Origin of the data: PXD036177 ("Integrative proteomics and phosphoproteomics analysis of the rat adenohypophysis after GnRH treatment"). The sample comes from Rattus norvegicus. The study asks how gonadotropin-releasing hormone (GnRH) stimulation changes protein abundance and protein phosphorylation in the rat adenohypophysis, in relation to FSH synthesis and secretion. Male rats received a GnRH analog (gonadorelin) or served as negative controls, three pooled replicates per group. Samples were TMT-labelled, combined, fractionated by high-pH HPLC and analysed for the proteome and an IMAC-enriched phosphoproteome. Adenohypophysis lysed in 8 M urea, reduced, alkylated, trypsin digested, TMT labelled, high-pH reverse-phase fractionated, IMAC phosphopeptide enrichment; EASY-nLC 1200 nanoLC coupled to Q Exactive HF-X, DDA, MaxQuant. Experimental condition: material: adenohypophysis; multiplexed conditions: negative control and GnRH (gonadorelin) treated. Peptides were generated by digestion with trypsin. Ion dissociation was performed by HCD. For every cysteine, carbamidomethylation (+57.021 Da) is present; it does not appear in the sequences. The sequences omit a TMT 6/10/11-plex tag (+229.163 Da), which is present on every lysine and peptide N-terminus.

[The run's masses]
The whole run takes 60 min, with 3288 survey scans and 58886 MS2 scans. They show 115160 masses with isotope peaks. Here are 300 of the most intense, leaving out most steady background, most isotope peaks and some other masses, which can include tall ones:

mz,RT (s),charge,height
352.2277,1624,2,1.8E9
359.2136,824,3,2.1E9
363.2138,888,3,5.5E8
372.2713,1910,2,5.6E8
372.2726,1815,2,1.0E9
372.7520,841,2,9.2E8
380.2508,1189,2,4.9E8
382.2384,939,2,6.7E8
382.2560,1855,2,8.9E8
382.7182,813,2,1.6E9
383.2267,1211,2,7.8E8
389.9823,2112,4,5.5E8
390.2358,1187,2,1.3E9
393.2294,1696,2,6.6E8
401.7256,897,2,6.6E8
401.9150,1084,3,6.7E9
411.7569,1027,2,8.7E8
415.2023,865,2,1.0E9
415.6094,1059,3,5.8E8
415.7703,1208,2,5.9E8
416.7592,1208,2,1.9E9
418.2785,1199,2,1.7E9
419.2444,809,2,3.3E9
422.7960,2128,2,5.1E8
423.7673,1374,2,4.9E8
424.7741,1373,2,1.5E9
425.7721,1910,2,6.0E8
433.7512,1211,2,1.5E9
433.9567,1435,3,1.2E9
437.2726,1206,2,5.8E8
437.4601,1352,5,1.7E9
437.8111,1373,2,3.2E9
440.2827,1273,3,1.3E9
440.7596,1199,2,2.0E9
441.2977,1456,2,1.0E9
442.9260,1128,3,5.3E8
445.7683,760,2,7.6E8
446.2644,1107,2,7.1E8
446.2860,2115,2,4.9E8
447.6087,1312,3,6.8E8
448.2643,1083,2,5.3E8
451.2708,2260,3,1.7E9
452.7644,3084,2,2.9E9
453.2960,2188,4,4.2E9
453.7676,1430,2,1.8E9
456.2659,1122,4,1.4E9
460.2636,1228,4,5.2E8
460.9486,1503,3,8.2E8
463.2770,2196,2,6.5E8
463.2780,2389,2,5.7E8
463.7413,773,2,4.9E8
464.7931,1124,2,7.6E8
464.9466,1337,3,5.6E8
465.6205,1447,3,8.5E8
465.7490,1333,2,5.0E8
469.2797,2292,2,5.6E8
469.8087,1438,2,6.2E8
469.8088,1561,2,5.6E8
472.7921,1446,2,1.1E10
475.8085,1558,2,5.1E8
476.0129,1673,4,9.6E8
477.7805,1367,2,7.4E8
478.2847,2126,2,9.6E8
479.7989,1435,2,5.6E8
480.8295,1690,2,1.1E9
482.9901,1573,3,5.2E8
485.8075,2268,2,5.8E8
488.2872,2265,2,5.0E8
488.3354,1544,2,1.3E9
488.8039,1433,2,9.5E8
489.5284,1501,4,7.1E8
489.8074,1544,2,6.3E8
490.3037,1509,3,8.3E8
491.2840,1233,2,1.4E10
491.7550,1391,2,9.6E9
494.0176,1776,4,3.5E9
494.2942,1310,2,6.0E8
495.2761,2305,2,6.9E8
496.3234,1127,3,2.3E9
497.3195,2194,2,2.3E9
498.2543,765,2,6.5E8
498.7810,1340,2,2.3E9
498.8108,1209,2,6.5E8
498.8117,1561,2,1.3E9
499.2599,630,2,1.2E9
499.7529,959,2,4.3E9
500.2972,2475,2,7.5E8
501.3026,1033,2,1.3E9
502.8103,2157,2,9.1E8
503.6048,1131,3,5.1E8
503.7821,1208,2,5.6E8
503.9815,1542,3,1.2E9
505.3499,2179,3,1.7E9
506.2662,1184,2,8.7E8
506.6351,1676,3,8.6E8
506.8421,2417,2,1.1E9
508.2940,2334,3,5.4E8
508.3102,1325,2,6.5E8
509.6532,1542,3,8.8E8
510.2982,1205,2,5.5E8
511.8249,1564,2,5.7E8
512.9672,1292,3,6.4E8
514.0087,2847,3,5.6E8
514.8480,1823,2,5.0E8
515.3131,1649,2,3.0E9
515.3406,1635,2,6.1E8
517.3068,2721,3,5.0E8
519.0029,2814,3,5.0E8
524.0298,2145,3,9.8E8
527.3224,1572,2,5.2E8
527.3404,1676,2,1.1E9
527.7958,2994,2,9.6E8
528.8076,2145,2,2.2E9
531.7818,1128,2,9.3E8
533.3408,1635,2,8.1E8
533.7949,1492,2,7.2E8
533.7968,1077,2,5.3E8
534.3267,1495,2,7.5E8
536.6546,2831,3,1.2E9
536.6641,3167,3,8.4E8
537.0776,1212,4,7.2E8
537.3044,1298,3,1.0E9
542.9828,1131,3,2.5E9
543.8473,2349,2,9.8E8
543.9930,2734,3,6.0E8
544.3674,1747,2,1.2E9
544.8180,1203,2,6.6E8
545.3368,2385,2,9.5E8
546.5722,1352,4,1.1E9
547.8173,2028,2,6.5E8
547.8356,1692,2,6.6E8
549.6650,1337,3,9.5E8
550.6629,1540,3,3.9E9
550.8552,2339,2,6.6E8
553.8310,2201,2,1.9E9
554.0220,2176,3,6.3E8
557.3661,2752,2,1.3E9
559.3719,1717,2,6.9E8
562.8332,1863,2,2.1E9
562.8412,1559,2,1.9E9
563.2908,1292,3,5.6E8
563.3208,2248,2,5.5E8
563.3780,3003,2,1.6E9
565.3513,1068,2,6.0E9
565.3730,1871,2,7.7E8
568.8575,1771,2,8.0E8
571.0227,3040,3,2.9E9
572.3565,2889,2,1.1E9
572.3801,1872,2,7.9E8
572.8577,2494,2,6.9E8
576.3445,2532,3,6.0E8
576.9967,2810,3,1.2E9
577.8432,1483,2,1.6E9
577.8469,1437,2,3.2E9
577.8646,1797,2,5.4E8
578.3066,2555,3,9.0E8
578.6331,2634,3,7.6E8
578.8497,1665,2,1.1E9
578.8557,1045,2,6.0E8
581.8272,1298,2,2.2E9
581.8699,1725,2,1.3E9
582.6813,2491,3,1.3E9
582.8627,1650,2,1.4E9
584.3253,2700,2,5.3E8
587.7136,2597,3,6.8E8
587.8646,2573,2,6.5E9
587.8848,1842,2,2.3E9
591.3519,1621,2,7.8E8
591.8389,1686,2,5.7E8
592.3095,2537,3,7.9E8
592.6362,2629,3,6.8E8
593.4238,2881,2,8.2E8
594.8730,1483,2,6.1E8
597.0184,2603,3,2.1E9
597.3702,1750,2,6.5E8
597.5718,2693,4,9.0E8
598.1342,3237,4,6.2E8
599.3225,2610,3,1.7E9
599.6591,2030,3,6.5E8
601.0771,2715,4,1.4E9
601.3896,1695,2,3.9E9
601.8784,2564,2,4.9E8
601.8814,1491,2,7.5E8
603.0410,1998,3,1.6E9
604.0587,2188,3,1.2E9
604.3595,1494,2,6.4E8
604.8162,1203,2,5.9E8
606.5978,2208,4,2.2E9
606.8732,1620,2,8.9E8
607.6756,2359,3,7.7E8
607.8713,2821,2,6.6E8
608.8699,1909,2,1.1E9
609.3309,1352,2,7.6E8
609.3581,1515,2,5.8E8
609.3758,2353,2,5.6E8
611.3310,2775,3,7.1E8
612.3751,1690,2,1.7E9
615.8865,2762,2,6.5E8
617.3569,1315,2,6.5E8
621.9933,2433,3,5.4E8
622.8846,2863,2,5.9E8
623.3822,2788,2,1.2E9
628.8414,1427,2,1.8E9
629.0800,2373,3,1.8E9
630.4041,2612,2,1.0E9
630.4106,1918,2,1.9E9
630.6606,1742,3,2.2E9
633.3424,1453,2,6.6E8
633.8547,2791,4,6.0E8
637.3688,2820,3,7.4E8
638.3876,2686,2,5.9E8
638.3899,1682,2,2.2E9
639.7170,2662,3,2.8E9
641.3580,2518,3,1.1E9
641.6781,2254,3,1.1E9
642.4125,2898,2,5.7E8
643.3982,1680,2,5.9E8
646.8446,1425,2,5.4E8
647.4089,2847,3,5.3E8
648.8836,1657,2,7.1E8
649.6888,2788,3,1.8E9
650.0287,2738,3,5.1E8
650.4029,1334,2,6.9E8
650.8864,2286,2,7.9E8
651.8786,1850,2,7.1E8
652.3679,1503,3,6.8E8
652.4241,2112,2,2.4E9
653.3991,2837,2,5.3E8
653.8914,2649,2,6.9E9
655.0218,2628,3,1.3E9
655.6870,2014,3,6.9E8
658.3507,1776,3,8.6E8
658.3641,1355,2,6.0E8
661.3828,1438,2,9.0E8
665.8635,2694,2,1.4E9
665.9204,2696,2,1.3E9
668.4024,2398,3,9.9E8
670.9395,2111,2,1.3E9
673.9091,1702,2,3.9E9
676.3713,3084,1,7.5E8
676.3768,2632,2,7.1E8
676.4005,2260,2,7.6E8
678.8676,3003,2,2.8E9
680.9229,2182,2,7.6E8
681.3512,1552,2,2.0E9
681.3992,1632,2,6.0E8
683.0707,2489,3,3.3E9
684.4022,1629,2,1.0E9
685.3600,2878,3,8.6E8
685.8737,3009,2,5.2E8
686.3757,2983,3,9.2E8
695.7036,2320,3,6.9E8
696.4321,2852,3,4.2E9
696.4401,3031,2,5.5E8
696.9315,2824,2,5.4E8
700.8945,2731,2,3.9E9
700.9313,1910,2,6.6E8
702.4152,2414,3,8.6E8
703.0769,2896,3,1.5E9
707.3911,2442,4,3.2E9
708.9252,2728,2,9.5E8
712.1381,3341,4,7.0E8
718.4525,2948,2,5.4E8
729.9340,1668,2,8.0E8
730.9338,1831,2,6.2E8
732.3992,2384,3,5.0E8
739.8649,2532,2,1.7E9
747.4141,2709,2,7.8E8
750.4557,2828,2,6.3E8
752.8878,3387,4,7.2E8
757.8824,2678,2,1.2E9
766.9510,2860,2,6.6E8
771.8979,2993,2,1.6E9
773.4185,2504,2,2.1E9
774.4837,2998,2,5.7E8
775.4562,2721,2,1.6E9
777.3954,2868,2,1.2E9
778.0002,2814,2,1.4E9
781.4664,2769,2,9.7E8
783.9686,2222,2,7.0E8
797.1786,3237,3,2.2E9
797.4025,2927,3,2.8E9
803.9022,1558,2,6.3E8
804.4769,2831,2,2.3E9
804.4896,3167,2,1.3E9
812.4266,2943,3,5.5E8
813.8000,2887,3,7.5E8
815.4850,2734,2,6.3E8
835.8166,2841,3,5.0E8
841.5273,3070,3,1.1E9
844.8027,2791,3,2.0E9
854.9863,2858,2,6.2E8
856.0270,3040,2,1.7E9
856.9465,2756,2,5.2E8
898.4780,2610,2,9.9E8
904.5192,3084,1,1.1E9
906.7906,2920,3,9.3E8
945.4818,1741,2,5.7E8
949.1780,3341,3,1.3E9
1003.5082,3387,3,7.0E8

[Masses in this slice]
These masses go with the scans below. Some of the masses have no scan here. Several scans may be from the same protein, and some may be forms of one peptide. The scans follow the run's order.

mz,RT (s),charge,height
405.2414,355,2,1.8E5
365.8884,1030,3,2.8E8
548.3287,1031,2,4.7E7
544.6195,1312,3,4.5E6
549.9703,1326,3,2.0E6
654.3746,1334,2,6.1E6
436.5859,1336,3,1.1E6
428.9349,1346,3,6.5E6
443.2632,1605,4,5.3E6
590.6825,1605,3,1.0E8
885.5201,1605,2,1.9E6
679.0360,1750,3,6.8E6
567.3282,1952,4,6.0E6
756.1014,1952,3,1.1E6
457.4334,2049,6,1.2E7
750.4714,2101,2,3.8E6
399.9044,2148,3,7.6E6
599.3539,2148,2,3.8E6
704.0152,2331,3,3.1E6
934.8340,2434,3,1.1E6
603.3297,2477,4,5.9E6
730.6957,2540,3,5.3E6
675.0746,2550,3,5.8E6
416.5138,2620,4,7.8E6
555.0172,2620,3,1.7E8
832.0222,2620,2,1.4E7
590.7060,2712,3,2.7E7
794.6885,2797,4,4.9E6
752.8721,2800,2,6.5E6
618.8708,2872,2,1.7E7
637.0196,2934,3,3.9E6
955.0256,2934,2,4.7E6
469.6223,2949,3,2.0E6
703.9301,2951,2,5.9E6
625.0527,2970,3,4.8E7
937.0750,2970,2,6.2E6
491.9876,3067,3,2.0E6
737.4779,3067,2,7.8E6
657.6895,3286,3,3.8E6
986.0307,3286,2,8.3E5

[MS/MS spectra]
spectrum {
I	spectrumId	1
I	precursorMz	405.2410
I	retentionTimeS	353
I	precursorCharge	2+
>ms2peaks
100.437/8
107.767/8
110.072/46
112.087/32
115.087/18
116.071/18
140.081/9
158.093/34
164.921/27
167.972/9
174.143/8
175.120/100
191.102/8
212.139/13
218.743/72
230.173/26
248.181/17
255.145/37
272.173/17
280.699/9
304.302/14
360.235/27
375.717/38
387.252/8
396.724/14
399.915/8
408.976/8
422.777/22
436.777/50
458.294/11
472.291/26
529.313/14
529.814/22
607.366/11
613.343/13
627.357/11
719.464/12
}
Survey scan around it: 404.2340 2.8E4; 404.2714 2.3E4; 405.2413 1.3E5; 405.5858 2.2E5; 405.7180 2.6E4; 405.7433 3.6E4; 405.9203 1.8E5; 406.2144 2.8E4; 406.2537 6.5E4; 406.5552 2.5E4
Fragment assignments: none made
Plausible peptides: unidentified

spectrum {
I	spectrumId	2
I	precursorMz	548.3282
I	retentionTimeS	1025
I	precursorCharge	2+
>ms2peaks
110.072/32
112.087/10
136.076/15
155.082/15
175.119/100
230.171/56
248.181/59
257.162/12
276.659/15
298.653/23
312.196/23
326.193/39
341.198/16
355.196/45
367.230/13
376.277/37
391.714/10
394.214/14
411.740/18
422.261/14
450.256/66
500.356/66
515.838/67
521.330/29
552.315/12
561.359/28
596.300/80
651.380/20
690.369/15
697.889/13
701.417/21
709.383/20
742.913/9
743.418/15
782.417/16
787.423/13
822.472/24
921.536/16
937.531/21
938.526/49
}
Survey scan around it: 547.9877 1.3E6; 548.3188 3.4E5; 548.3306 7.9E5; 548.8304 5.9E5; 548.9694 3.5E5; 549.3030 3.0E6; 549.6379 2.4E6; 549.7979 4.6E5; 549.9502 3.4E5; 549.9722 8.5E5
Fragment assignments:
immonium H 110.072
immonium R-NH3 112.087
y1 175.119
tag ion 230.171
y2-NH3 257.162
b4(2+) 298.653
b5(2+) 355.196
b6(2+) 411.740
y4 500.356
b4 596.300
b5 709.383
b6 822.472
b7 921.536
Plausible peptides: {"GGHDILVR": 0.90}

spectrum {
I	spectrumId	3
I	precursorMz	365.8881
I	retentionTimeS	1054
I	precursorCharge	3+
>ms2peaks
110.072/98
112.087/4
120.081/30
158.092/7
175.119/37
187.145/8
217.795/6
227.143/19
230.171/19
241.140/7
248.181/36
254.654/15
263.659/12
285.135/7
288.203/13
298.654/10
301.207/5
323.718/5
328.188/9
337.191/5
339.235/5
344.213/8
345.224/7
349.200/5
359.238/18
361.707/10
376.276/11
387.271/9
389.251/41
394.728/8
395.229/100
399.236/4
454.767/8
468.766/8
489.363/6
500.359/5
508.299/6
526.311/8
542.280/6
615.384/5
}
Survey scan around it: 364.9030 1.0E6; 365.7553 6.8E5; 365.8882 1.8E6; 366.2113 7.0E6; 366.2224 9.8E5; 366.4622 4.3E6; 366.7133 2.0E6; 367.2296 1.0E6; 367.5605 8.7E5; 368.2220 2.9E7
The same neutral mass as scan 2, at another charge and at about the same time. Recurring here: scan 2's b4(2+), y1 and y4.
Fragment assignments:
immonium H 110.072
immonium R-NH3 112.087
y1-NH3 158.092
y1 175.119
tag ion 230.171
b3(2+) 241.140
b4(2+) 298.654
b2 344.213
y3 387.271
y4 500.359
y5 615.384
Plausible peptides: {"GGHDILVR": 0.98}

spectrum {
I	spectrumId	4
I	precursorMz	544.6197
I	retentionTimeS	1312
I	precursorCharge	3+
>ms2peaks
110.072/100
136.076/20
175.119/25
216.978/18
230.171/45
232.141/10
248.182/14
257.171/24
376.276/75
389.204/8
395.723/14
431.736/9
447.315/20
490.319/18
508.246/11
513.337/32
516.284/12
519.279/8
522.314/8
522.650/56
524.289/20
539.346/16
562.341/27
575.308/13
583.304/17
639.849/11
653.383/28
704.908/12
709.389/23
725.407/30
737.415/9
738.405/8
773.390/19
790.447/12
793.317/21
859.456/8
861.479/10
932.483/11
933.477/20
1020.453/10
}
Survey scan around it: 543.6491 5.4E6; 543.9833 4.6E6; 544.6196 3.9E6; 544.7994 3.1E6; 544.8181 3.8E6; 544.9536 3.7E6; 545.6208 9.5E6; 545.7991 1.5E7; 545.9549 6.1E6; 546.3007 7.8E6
Fragment assignments:
immonium H 110.072
tag ion 230.171
y2(2+) 257.171
y1 376.276
y2 513.337
b5 793.317
b7 1020.453
Plausible peptides: {"CADCGLNVHK": 0.90}

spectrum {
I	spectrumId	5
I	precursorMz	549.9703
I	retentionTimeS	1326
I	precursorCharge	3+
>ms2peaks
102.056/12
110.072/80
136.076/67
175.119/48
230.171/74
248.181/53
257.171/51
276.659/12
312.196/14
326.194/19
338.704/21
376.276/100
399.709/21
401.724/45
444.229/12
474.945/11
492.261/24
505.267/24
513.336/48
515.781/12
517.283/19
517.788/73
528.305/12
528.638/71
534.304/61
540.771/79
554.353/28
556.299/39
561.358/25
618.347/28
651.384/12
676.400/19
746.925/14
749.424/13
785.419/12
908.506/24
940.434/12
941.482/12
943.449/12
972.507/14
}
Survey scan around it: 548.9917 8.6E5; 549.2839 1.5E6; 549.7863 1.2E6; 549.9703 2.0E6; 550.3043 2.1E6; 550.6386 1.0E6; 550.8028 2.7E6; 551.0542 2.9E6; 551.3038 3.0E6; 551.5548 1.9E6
Fragment assignments:
immonium E 102.056
immonium H 110.072
immonium Y 136.076
tag ion 230.171
y2(2+) 257.171
y3(2+) 338.704
y1 376.276
b2 505.267
y2 513.336
y7(2+) 515.781
parent-CH4SO(3+) 528.638
b3-CH4SO 554.353
b3 618.347
y3 676.400
b7-CH4SO 908.506
b7 972.507
Plausible peptides: {"M[+15.9949]QLPAGEYHK": 0.99}

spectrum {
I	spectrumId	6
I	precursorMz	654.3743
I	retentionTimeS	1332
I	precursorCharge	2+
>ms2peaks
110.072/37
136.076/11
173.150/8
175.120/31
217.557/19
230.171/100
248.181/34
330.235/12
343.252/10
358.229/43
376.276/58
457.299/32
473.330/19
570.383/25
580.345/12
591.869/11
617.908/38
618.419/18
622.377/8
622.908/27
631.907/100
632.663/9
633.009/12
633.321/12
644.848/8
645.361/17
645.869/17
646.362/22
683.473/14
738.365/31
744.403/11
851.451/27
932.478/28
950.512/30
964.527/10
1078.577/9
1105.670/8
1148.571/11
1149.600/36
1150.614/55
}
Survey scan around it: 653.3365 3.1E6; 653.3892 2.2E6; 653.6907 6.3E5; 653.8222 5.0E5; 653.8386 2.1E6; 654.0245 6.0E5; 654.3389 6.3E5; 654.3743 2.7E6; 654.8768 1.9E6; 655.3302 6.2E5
Fragment assignments:
tag ion 230.171
a1 330.235
b1 358.229
y1 376.276
b2 457.299
b3 570.383
y3-H2O 633.321
parent-H2O(2+) 645.361
parent-NH3(2+) 645.869
y4 738.365
y5 851.451
b6 932.478
y6 950.512
Plausible peptides: {"QVISCDK": 0.98}

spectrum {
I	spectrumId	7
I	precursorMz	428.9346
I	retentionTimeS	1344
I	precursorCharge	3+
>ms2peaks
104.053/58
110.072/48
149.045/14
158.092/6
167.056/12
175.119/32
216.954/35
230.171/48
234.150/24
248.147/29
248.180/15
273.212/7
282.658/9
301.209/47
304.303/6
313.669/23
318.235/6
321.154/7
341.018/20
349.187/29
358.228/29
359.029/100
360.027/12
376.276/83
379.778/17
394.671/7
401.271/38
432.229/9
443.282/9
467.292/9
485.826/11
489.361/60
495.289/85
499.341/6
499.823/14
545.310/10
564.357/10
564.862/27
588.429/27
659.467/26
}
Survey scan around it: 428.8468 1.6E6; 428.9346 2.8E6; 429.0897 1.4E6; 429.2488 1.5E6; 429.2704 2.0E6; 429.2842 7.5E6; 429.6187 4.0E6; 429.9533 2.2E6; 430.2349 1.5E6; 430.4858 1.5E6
Fragment assignments:
immonium M 104.053
immonium H 110.072
tag ion 230.171
b2(2+) 248.147
b3(2+) 313.669
b4(2+) 349.187
b1 358.228
y1 376.276
a2 467.292
y2 489.361
b2 495.289
y3 588.429
y4 659.467
Plausible peptides: {"QHMAVLK": 0.99}

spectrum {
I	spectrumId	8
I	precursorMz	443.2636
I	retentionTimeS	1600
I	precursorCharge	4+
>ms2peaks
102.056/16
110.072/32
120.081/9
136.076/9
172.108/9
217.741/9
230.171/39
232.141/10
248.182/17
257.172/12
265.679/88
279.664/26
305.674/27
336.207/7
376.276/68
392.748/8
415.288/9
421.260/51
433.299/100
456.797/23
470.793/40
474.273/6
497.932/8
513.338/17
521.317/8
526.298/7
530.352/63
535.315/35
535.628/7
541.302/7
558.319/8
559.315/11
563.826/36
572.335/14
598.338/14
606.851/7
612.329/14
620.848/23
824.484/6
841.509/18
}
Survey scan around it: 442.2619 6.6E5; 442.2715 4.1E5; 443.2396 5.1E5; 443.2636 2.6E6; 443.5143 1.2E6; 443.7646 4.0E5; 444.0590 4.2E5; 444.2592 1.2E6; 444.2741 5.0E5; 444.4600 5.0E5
Fragment assignments:
immonium E 102.056
tag ion 230.171
y3(2+) 265.679
b3(2+) 279.664
b4(2+) 336.207
y1 376.276
b5(2+) 392.748
y2-H2O 415.288
b6(2+) 421.260
y2 433.299
b7(2+) 470.793
y3 530.352
b8(2+) 535.315
b3 558.319
b9(2+) 563.826
b10-NH3(2+) 612.329
b10(2+) 620.848
b6-NH3 824.484
b6 841.509
Plausible peptides: {"RGDIIGVEGNPGK": 0.99}

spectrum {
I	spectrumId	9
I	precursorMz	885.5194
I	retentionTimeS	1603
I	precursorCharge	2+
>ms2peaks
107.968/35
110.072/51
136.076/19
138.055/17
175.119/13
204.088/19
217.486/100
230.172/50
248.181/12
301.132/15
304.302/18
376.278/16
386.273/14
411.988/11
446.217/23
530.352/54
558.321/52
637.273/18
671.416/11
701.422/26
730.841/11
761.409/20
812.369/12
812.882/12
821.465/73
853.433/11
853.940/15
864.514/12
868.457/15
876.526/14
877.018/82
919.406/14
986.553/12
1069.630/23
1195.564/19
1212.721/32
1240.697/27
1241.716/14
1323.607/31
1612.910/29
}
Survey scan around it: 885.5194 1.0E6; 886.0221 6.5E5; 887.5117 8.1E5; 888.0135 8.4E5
Same neutral mass as scan 8, in a different charge state and at about the same time. Shared peaks include that scan's b3, y1 and y3.
Fragment assignments:
tag ion 230.172
y1 376.278
b1 386.273
y3 530.352
b3 558.321
b4 671.416
y5 701.422
parent-H2O(2+) 876.526
parent-NH3(2+) 877.018
y8 986.553
b8 1069.630
y10 1212.721
b10 1240.697
Plausible peptides: {"RGDIIGVEGNPGK": 0.99}

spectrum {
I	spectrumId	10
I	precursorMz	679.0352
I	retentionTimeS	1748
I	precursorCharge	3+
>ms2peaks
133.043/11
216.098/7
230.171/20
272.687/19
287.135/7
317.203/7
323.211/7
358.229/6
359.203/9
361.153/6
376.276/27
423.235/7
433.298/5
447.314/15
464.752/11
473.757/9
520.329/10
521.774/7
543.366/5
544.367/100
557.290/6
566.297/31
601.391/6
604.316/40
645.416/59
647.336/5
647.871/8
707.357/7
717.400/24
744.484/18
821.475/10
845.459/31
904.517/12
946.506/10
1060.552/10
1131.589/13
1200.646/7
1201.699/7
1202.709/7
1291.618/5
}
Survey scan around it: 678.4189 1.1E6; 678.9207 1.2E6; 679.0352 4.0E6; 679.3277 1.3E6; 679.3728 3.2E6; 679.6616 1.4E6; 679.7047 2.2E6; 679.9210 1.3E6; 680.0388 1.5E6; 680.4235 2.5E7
Fragment assignments:
immonium C(cam) 133.043
internal TN 216.098
tag ion 230.171
y3(2+) 272.687
internal TNA 287.135
y4(2+) 323.211
internal CVT 361.153
y1 376.276
y2 447.314
y3 544.367
b4 604.316
y4 645.416
b5 717.400
y5 744.484
b6 845.459
y6 904.517
b7 946.506
b8 1060.552
b9 1131.589
b10 1291.618
Plausible peptides: {"TSADLQTNACVTPAK": 0.99}

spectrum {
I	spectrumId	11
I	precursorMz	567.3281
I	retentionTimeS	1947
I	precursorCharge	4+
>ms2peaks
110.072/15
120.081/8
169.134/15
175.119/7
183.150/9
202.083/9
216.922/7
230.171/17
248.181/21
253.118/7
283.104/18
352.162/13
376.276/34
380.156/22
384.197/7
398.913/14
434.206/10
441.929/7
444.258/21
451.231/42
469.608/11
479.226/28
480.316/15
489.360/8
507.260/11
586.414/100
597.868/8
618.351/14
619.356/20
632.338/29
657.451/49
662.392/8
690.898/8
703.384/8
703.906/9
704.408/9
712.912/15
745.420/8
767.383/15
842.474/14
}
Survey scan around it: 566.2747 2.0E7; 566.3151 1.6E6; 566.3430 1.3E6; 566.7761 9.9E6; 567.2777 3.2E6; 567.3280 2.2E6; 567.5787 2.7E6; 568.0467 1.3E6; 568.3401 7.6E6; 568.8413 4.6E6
Fragment assignments:
immonium H 110.072
y1 175.119
tag ion 230.171
b6(3+) 398.913
b7(3+) 441.929
y4 444.258
b2 480.316
b6(2+) 597.868
y6 632.338
b7(2+) 662.392
internal KDET 703.384
b8-H2O(2+) 703.906
b8-NH3(2+) 704.408
b8(2+) 712.912
y7 745.420
y8 842.474
Plausible peptides: {"IHIEKDETPLSTPTAR": 0.99}

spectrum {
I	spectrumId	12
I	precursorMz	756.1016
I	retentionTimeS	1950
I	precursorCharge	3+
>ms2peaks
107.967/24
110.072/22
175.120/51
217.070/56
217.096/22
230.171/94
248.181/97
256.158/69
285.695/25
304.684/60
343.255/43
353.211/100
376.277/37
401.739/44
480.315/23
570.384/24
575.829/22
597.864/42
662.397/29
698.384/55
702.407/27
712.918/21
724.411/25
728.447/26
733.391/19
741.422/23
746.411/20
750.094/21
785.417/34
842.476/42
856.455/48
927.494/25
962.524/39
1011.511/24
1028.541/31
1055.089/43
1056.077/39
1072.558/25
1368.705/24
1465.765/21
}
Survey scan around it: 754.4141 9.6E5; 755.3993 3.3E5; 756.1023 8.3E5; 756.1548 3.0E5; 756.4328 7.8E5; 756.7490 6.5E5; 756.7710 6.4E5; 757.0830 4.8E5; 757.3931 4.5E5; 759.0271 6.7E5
The same neutral mass as scan 11, in a different charge state and at about the same time. The peaks in common include scan 11's b2, b6(2+), b8(2+), y1 and y8.
Fragment assignments:
immonium H 110.072
y1 175.120
tag ion 230.171
b1 343.255
b2 480.315
b6(2+) 597.864
b8(2+) 712.918
parent-H2O(3+) 750.094
y8 842.476
y15(2+) 962.524
y10 1072.558
Plausible peptides: {"IHIEKDETPLSTPTAR": 0.90}

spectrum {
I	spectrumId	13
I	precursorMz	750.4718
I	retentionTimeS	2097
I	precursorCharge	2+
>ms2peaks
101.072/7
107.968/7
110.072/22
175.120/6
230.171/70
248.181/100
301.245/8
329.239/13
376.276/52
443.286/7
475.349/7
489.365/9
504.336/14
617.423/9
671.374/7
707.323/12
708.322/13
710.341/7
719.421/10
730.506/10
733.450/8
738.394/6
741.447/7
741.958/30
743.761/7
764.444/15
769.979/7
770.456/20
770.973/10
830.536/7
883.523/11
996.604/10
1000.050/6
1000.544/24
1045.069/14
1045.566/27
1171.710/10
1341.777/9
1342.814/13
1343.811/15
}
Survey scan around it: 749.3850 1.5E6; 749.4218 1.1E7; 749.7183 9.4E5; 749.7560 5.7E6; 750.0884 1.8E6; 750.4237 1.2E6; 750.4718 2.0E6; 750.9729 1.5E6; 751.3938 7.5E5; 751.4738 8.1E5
Fragment assignments:
immonium Q 101.072
tag ion 230.171
a1 301.245
b1 329.239
y1 376.276
b2 443.286
y2 504.336
y3 617.423
b4 671.374
y4 730.506
parent-NH3(2+) 741.958
b6 883.523
b7 996.604
y8 1171.710
Plausible peptides: {"VNNNVLIQK": 0.99}

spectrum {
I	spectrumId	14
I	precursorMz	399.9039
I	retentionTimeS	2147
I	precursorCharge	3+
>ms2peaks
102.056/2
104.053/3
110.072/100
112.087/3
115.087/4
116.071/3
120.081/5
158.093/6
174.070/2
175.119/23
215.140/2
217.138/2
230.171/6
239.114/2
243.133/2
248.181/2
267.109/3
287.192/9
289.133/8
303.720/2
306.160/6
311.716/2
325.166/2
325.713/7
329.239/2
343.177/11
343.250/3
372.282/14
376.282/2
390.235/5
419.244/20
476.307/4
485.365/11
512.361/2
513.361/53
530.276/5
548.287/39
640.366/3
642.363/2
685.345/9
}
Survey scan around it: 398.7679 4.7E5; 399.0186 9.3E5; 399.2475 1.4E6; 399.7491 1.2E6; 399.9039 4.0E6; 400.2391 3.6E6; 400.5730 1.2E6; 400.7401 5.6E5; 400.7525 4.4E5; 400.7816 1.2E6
Fragment assignments:
immonium E 102.056
immonium M 104.053
immonium H 110.072
immonium R-NH3 112.087
y1-NH3 158.093
y1 175.119
internal EI-CO 215.140
tag ion 230.171
internal HE-CO 239.114
internal EI 243.133
internal HE 267.109
b1 287.192
y2-NH3 289.133
y2 306.160
b4(2+) 325.713
y5(2+) 343.177
a2 372.282
b5(2+) 390.235
y3 419.244
a3 485.365
b3 513.361
y4-H2O 530.276
y4 548.287
y5 685.345
Plausible peptides: {"GLLHEIMR": 0.99}

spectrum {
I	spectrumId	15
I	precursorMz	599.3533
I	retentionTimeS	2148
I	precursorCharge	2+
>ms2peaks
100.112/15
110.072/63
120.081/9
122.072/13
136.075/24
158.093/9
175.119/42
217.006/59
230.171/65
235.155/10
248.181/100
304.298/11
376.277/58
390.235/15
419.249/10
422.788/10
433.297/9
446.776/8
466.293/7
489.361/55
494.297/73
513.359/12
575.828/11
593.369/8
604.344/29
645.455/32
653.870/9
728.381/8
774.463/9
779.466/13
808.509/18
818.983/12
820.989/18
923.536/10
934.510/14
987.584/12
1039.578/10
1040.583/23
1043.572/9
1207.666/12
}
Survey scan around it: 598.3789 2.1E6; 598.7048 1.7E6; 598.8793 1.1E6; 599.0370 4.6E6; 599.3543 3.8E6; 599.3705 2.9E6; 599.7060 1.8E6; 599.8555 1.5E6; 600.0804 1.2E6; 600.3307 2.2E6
Fragment assignments:
immonium H 110.072
y1-NH3 158.093
y1 175.119
tag ion 230.171
b5(2+) 390.235
y3 419.249
b6(2+) 446.776
b3 513.359
b5 779.466
Plausible peptides: {"GLLHEIMR": 0.45}

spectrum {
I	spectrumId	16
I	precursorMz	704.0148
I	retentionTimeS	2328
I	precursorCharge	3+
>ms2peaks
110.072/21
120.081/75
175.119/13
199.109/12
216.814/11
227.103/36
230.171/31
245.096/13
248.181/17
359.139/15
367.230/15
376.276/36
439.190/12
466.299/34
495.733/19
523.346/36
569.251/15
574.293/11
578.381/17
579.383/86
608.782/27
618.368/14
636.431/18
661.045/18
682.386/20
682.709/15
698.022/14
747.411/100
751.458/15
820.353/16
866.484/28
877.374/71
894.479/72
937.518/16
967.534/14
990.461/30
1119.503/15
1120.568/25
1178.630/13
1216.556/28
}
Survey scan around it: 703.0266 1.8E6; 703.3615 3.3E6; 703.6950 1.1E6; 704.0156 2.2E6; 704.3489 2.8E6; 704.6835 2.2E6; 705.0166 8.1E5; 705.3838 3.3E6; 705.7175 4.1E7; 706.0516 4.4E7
Fragment assignments:
immonium H 110.072
immonium F 120.081
y1 175.119
internal PE-CO 199.109
internal PE 227.103
tag ion 230.171
y8(2+) 439.190
y9(2+) 495.733
y4 569.251
y11(2+) 608.782
b4 618.368
b5 747.411
y7 820.353
a6 866.484
y8 877.374
b6 894.479
y9 990.461
y10 1119.503
b8 1120.568
y11 1216.556
Plausible peptides: {"LSSTEFPELGGGHAYCR": 0.99}

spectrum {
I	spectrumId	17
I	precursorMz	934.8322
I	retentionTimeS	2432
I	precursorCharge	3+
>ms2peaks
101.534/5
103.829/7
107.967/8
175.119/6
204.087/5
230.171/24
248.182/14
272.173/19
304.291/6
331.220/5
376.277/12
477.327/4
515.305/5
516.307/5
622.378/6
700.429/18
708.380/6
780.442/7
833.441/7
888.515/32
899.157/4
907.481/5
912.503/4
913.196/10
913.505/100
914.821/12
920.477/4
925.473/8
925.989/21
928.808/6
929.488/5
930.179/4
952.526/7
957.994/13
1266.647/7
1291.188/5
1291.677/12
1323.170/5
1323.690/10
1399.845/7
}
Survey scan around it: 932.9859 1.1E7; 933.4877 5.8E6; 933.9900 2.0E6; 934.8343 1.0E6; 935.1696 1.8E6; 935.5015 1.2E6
Fragment assignments:
tag ion 230.171
b1 331.220
y1 376.277
y2 477.327
y8(2+) 700.429
b4 708.380
y9(2+) 780.442
y5 888.515
parent-CH4SO(3+) 913.505
b13(2+) 957.994
y8 1399.845
Plausible peptides: {"TFTETM[+15.9949]SSLCPGKPWQTK": 0.90}

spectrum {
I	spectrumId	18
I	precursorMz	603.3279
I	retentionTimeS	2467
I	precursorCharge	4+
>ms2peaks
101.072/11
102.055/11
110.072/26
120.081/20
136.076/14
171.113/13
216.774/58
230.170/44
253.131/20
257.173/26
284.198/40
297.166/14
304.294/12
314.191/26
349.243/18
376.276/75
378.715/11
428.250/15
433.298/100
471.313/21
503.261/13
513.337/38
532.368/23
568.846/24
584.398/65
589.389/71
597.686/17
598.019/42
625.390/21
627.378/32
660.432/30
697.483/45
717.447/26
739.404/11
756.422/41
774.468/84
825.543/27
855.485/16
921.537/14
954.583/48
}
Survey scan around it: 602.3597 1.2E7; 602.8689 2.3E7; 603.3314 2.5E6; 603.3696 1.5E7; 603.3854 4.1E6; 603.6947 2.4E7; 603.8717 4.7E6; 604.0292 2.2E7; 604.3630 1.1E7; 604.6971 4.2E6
Fragment assignments:
immonium Q 101.072
immonium E 102.055
immonium F 120.081
immonium Y 136.076
tag ion 230.170
y1 376.276
y2 433.298
y3 532.368
y4 589.389
y6 717.447
y7 774.468
y8 921.537
Plausible peptides: {"PEQSN[+0.9840]DYRVAVFGAGGVGK": 0.60, "PEQ[+0.9840]SNDYRVAVFGAGGVGK": 0.10, "PEQSNDYRVAVFGAGGVGK with an M+1 precursor": 0.10}

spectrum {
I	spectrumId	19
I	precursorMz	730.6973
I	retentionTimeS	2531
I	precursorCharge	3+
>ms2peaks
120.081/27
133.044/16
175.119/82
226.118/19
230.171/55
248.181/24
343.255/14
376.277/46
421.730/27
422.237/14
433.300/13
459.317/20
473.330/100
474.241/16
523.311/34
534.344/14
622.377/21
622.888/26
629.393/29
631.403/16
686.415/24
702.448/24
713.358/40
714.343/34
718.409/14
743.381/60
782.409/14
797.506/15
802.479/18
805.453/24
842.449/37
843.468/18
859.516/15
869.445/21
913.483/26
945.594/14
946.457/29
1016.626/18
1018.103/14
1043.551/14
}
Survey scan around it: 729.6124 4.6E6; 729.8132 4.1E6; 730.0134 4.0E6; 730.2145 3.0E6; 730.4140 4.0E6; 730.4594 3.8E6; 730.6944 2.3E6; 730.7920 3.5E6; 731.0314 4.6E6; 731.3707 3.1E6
Fragment assignments:
immonium F 120.081
immonium C(cam) 133.044
tag ion 230.171
y1 376.277
y2-CH4SO 459.317
b2 474.241
y2 523.311
y3 622.377
b5 743.381
y4 782.409
b6 842.449
y5 869.445
b7 913.483
Plausible peptides: {"EDPTAVACTFSCVM[+15.9949]K": 0.99}

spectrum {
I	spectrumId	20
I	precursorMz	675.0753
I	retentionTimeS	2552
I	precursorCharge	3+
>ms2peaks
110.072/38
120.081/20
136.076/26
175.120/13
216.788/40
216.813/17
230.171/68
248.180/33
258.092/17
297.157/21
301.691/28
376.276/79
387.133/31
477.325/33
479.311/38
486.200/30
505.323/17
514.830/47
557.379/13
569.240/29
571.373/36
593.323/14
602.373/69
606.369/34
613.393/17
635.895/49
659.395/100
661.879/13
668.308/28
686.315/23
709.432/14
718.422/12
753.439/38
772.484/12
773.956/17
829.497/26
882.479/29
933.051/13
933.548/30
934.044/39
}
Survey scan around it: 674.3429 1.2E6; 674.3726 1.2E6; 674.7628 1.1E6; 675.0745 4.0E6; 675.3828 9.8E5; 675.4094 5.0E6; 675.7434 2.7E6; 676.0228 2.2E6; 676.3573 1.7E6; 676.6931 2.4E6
Fragment assignments:
immonium F 120.081
tag ion 230.171
y1 376.276
y2 477.325
b4(2+) 479.311
b5(2+) 514.830
b6(2+) 571.373
y3 606.369
b7(2+) 635.895
b8(2+) 709.432
y4 753.439
b9(2+) 773.956
y5 882.479
Plausible peptides: {"KLQEALEFETK": 0.99}

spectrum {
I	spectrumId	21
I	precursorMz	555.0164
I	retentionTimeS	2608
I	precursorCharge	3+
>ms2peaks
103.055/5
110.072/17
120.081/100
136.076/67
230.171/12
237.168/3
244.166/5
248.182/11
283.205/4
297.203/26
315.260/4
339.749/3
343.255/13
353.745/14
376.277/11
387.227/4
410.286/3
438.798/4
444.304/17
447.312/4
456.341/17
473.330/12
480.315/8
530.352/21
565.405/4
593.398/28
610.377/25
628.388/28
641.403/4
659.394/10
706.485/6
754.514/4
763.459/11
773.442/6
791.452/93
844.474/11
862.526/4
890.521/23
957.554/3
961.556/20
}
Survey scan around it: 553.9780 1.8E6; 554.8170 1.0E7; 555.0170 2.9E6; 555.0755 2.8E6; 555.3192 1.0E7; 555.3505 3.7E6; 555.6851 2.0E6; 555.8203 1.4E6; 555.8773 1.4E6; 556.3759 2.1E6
Fragment assignments:
immonium H 110.072
tag ion 230.171
y2(2+) 237.168
b3(2+) 297.203
a1 315.260
b1 343.255
b4(2+) 353.745
y1 376.277
b5(2+) 410.286
b6(2+) 438.798
b2 456.341
y2 473.330
y3 530.352
a3 565.405
b3 593.398
y4 659.394
b4 706.485
y6 844.474
y7 957.554
Plausible peptides: {"ILHLLGQEGPK": 0.99}

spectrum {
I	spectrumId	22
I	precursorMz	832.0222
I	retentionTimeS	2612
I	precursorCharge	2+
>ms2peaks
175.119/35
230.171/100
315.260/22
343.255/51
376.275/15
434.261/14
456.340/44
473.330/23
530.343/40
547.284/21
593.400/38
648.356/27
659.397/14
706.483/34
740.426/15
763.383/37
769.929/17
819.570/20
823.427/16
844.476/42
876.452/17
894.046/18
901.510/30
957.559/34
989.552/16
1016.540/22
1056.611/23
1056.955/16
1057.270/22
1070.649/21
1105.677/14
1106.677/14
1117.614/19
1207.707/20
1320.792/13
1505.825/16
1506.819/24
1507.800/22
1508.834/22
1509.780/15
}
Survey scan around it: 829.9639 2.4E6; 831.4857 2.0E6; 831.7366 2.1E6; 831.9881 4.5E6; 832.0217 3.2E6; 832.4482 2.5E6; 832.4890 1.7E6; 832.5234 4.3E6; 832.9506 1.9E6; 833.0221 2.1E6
The same neutral mass as scan 21, at another charge and at about the same time. Shared peaks include scan 21's b2, b3, b4, y1, y2, y4, y6 and y7.
Fragment assignments:
tag ion 230.171
a1 315.260
b1 343.255
y1 376.275
b2 456.340
y2 473.330
b3 593.400
y4 659.397
b4 706.483
b5 819.570
y6 844.476
y7 957.559
y8 1070.649
y9 1207.707
y10 1320.792
Plausible peptides: {"ILHLLGQEGPK": 0.99}
Probable co-eluting peptide: GFVDDIIQPSSTR (2+), giving y1 175.119, b2 434.261, y5 547.284, b4 648.356, b5 763.383, y8 901.510, b7 989.552, y9 1016.540, b8 1117.614

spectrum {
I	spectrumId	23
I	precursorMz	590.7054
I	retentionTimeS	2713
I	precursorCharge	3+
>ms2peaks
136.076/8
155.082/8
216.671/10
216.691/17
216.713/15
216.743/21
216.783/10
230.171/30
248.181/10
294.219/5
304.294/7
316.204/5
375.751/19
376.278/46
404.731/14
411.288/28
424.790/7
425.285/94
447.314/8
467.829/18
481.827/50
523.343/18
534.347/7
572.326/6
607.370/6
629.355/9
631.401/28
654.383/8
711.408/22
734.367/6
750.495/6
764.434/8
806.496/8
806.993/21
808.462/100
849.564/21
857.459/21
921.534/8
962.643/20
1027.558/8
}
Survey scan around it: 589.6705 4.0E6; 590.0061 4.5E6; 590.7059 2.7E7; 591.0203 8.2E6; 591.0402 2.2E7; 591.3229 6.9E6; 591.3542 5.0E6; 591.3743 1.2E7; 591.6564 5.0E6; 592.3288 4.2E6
Fragment assignments:
immonium Y 136.076
internal PG 155.082
tag ion 230.171
b1(2+) 294.219
b2(2+) 375.751
y1 376.278
y5(2+) 404.731
b3(2+) 425.285
b4(2+) 481.827
y2 523.343
y3 654.383
y4 711.408
b2 750.495
y5 808.462
b3 849.564
b4 962.643
Plausible peptides: {"KYVIPGMFK": 0.99}
Probable co-eluting peptide: GEGVGIDVALPTGK (3+), giving y3 534.347, b4 572.326, y4 631.401, b7 857.459, b9 1027.558

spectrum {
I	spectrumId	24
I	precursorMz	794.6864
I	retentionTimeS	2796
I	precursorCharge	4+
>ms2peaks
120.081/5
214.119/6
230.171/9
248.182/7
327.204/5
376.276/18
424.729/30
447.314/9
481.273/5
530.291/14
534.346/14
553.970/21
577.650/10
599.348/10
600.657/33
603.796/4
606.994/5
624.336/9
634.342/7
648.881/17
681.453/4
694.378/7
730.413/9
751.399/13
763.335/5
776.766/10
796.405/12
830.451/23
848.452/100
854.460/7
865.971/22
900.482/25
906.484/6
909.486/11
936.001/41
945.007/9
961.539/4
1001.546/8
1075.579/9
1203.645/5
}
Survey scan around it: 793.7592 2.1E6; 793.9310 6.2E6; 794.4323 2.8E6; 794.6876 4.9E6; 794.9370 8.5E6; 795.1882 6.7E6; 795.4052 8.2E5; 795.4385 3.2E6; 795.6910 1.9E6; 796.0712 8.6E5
Fragment assignments:
internal VN 214.119
tag ion 230.171
internal IVN 327.204
y1 376.276
y6(2+) 424.729
y2 447.314
y7(2+) 481.273
b9(3+) 530.291
y3 534.346
b10(3+) 553.970
b11(3+) 577.650
b6(2+) 599.348
b7(2+) 648.881
y4 694.378
b8(2+) 730.413
y5 751.399
b17(3+) 776.766
b10(2+) 830.451
y6 848.452
b11(2+) 865.971
b12-H2O(2+) 900.482
b12(2+) 909.486
b13-H2O(2+) 936.001
b13(2+) 945.007
y7 961.539
b14(2+) 1001.546
y8 1075.579
Plausible peptides: {"NKHEMVVYEAASAIVNLPGCSAK": 0.99}

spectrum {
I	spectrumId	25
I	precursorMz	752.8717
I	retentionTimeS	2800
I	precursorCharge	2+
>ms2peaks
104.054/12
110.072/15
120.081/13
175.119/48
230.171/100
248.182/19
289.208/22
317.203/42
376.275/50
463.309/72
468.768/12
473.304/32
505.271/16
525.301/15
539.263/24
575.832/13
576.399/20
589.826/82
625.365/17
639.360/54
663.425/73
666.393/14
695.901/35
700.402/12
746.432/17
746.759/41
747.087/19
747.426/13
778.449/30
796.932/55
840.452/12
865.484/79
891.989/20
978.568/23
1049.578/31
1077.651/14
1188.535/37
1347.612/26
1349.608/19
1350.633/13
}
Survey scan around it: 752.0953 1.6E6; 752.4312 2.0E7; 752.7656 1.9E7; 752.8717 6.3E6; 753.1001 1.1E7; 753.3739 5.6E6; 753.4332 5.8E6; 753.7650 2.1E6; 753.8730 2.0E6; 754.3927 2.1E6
Fragment assignments:
immonium M 104.054
immonium F 120.081
y1 175.119
tag ion 230.171
a1 289.208
b1 317.203
y9 1188.535
Plausible peptides: {"SPFAYCMMIR": 0.60}

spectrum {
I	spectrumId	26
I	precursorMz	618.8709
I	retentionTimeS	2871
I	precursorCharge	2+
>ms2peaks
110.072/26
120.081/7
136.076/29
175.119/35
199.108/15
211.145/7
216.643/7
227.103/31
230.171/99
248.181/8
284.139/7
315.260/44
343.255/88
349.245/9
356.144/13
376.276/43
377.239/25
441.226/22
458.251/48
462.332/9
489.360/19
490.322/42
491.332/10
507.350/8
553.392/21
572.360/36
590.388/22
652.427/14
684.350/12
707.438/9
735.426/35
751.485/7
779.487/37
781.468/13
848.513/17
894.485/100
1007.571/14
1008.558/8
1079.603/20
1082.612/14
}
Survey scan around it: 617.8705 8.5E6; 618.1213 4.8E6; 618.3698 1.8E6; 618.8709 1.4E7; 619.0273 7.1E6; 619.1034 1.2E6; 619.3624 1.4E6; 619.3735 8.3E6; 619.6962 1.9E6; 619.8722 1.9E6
Fragment assignments:
y1 175.119
tag ion 230.171
a1 315.260
b1 343.255
y3-NH3 441.226
y3 458.251
b3 553.392
y5 684.350
b5 779.487
y7 894.485
Plausible peptides: {"LPLPEPWR": 0.95}

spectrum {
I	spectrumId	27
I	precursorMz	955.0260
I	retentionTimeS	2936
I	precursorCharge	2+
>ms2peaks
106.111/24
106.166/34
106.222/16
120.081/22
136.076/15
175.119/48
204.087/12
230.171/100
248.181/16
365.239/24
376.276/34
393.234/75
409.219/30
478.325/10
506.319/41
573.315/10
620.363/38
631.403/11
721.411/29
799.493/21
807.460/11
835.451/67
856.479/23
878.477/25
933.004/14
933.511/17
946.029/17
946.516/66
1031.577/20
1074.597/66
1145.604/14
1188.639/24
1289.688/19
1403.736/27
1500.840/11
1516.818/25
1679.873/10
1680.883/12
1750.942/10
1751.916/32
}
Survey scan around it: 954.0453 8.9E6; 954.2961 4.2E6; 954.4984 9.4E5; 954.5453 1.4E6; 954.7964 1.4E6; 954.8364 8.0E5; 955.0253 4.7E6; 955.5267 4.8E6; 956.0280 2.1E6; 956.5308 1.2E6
Fragment assignments:
immonium Y 136.076
y1 175.119
tag ion 230.171
a1 365.239
b1 393.234
y3 409.219
a2 478.325
b2 506.319
b3 620.363
b4 721.411
a5 807.460
b5 835.451
y8 878.477
parent-H2O(2+) 946.029
parent-NH3(2+) 946.516
b7 1031.577
y10 1074.597
y11 1188.639
y12 1289.688
y13 1403.736
b12 1500.840
y14 1516.818
Plausible peptides: {"YLNTNPVGGLLEYAR": 0.99}

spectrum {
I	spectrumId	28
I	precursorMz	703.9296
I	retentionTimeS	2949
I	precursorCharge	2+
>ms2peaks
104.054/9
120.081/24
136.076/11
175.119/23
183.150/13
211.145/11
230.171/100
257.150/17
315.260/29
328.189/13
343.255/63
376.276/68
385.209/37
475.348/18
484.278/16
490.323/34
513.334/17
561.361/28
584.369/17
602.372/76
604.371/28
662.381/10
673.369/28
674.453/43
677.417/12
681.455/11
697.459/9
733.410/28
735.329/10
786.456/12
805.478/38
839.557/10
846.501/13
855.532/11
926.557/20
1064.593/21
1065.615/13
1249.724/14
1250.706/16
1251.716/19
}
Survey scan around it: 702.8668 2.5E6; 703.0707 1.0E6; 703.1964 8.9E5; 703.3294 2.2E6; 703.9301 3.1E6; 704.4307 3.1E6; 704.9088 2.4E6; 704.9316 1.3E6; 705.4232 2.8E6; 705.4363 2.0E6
Fragment assignments:
immonium M 104.054
immonium F 120.081
tag ion 230.171
a1 315.260
b1 343.255
y1 376.276
b2 490.323
b3 561.361
y3-H2O 584.369
y3 602.372
b4 674.453
y4 733.410
b5 805.478
y5 846.501
y7 1064.593
Plausible peptides: {"IFALMPEK": 0.99}

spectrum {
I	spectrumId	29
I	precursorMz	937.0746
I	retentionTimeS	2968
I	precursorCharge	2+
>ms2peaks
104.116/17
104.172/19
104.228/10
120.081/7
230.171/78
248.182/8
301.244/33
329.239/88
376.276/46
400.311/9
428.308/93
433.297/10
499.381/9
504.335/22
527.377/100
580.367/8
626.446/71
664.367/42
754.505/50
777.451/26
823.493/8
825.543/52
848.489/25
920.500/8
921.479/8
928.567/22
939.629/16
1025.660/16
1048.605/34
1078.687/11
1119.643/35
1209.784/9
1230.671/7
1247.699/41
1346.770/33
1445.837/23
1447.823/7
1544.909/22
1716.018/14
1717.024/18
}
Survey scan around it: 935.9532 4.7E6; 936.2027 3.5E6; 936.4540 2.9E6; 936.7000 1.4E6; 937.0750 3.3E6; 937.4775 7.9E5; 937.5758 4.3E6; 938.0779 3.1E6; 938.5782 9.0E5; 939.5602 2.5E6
Fragment assignments:
tag ion 230.171
a1 301.244
b1 329.239
y1 376.276
a2 400.311
b2 428.308
a3 499.381
y2 504.335
b3 527.377
b4 626.446
y3 664.367
b5 754.505
y4 777.451
b6 825.543
y5 848.489
parent-NH3(2+) 928.567
b8 1025.660
y7 1048.605
b9-H2O 1078.687
y8 1119.643
b10 1209.784
y9-NH3 1230.671
y9 1247.699
y10 1346.770
y11 1445.837
y12 1544.909
Plausible peptides: {"VVVVQAISALCQK": 0.99}

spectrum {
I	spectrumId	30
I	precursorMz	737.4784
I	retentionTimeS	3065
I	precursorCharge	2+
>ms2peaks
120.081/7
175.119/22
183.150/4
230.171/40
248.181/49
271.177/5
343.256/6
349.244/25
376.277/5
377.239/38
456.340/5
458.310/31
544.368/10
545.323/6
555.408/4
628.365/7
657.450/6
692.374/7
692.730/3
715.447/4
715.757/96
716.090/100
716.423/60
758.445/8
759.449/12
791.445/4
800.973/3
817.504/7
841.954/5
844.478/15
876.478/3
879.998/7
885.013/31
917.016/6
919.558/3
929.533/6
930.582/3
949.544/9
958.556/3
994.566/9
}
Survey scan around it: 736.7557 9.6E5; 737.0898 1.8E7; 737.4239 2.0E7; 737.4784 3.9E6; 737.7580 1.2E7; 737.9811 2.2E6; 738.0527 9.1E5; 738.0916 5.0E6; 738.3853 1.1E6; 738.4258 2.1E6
Fragment assignments:
immonium F 120.081
tag ion 230.171
b1 343.256
y1 376.277
b2 456.340
y3 544.368
b3 555.408
y4 657.450
b5 817.504
b6 930.582
Plausible peptides: {"ILVFDIPAK": 0.90}

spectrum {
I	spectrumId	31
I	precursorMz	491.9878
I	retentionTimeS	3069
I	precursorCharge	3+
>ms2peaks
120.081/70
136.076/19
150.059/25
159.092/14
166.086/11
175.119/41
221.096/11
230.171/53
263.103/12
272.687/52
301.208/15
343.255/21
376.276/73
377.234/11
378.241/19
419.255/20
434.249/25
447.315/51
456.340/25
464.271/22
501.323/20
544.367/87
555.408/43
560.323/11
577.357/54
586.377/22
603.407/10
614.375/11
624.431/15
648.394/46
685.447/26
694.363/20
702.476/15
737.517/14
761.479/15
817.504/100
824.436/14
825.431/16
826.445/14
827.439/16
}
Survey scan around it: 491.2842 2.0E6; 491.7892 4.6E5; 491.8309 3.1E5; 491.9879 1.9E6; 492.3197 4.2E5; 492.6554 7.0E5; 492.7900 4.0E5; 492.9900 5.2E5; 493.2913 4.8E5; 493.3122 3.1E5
The same neutral mass as scan 30, at another charge and at about the same time. Shared peaks include that scan's b1, b2, b3, b5, y1 and y3.
Fragment assignments:
immonium F 120.081
tag ion 230.171
internal FD 263.103
y3(2+) 272.687
b1 343.255
y1 376.276
y2 447.315
b2 456.340
y3 544.367
b3 555.408
b4 702.476
b5 817.504
Plausible peptides: {"ILVFDIPAK": 0.99}

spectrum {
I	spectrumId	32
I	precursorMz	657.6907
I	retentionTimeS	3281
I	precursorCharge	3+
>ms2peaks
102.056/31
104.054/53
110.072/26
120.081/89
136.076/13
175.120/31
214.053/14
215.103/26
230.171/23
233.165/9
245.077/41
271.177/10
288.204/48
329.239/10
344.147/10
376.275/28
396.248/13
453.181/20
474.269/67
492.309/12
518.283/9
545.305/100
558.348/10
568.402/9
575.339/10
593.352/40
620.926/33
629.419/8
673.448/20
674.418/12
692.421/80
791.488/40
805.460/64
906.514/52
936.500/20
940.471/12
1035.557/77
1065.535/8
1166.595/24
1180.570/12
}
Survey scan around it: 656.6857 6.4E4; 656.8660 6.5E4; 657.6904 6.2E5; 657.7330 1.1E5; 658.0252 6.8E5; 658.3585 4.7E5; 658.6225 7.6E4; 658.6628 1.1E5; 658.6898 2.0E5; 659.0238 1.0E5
Fragment assignments:
immonium E 102.056
immonium M 104.054
immonium F 120.081
immonium Y 136.076
y1 175.120
internal VD 215.103
tag ion 230.171
internal DE 245.077
y2-NH3 271.177
y2 288.204
b1 329.239
internal VDE 344.147
y4 474.269
b2 492.309
y5 545.305
b3-H2O 575.339
b3 593.352
b4 692.421
b5 791.488
y7 805.460
b6 906.514
y8 936.500
b7 1035.557
y9 1065.535
b8 1166.595
y10 1180.570
Plausible peptides: {"VYTVVDEMFLAGEIR": 0.99}

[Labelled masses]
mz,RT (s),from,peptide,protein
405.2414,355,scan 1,unknown,-
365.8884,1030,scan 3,GGHDILVR,Copg1
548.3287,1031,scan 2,GGHDILVR,Copg1
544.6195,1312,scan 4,CADCGLNVHK,Chn3
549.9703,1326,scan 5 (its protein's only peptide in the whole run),M[+15.9949]QLPAGEYHK,Ggcx (rests on one peptide)
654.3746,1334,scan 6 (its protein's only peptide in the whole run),QVISCDK,Diras2 (rests on one peptide)
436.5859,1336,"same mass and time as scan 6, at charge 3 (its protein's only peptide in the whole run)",QVISCDK,Diras2 (rests on one peptide)
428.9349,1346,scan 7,QHMAVLK,Chn3
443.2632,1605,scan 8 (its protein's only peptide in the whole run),RGDIIGVEGNPGK,Kars1 (rests on one peptide)
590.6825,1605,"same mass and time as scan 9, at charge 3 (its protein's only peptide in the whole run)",RGDIIGVEGNPGK,Kars1 (rests on one peptide)
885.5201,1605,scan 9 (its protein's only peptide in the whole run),RGDIIGVEGNPGK,Kars1 (rests on one peptide)
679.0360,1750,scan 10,TSADLQTNACVTPAK,As3mt
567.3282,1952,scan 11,IHIEKDETPLSTPTAR,Dach1
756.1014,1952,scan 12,IHIEKDETPLSTPTAR,Dach1
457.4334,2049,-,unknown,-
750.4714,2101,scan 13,VNNNVLIQK,Gdpd1
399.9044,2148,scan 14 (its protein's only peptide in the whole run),GLLHEIMR,Nmi (rests on one peptide)
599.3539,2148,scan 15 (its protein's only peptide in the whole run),GLLHEIMR (only a guess),"Nmi, if the peptide is right (rests on one peptide)"
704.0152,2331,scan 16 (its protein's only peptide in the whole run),LSSTEFPELGGGHAYCR,Ror2 (rests on one peptide)
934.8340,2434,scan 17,TFTETM[+15.9949]SSLCPGKPWQTK,Myg1
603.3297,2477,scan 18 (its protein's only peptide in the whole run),PEQSN[+0.9840]DYRVAVFGAGGVGK (uncertain),Diras2 (rests on one peptide)
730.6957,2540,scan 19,EDPTAVACTFSCVM[+15.9949]K,Copg1
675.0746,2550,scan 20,KLQEALEFETK,Dach1
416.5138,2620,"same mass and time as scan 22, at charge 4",ILHLLGQEGPK,Copg1
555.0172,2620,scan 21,ILHLLGQEGPK,Copg1
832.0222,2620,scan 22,ILHLLGQEGPK,Copg1
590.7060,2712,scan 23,KYVIPGMFK,Aco1
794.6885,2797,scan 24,NKHEMVVYEAASAIVNLPGCSAK,Copg1
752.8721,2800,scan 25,SPFAYCMMIR (uncertain),"Copg1, if the peptide is right"
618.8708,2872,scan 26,LPLPEPWR,Myg1
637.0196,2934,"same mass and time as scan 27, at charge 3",YLNTNPVGGLLEYAR,Adar
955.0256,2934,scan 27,YLNTNPVGGLLEYAR,Adar
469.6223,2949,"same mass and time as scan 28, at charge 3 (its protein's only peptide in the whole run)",IFALMPEK,Ptcd3 (rests on one peptide)
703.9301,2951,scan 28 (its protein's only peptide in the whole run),IFALMPEK,Ptcd3 (rests on one peptide)
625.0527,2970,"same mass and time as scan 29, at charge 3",VVVVQAISALCQK,Copg1
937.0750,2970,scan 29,VVVVQAISALCQK,Copg1
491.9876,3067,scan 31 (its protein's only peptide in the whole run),ILVFDIPAK,Wdr54 (rests on one peptide)
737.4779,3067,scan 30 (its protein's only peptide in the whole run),ILVFDIPAK,Wdr54 (rests on one peptide)
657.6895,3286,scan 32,VYTVVDEMFLAGEIR,Ap2s1
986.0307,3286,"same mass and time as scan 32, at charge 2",VYTVVDEMFLAGEIR,Ap2s1

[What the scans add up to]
- Scans 2, 3, 19, 21, 22, 24 and 29: 5 peptides of Coatomer subunit gamma-1 (Copg1, Q4AEF8). These scans cover residues 261-283, 377-389, 455-465, 715-729 and 836-843 of its 874 residues. Scan 25 may belong here too.
- Scans 4 and 7: 2 peptides of Chimaerin (Chn3, A0ABK0KWI1). These scans cover residues 176-182 and 253-262 of its 476 residues.
- Scans 6 and 18: 2 peptides of DIRAS family GTPase 2 (Diras2, A0A8I5ZKR8). These scans cover residues 2-20 and 46-52 of its 199 residues.
- Scans 11, 12 and 20: 2 peptides of Dachshund family transcription factor 1 (Dach1, F1M0Y6). These scans cover residues 562-577 and 682-692 of its 749 residues.
- Scans 17 and 26: 2 peptides of MYG1 exonuclease (Myg1, Q641W2). These scans cover residues 111-128 and 317-324 of its 381 residues.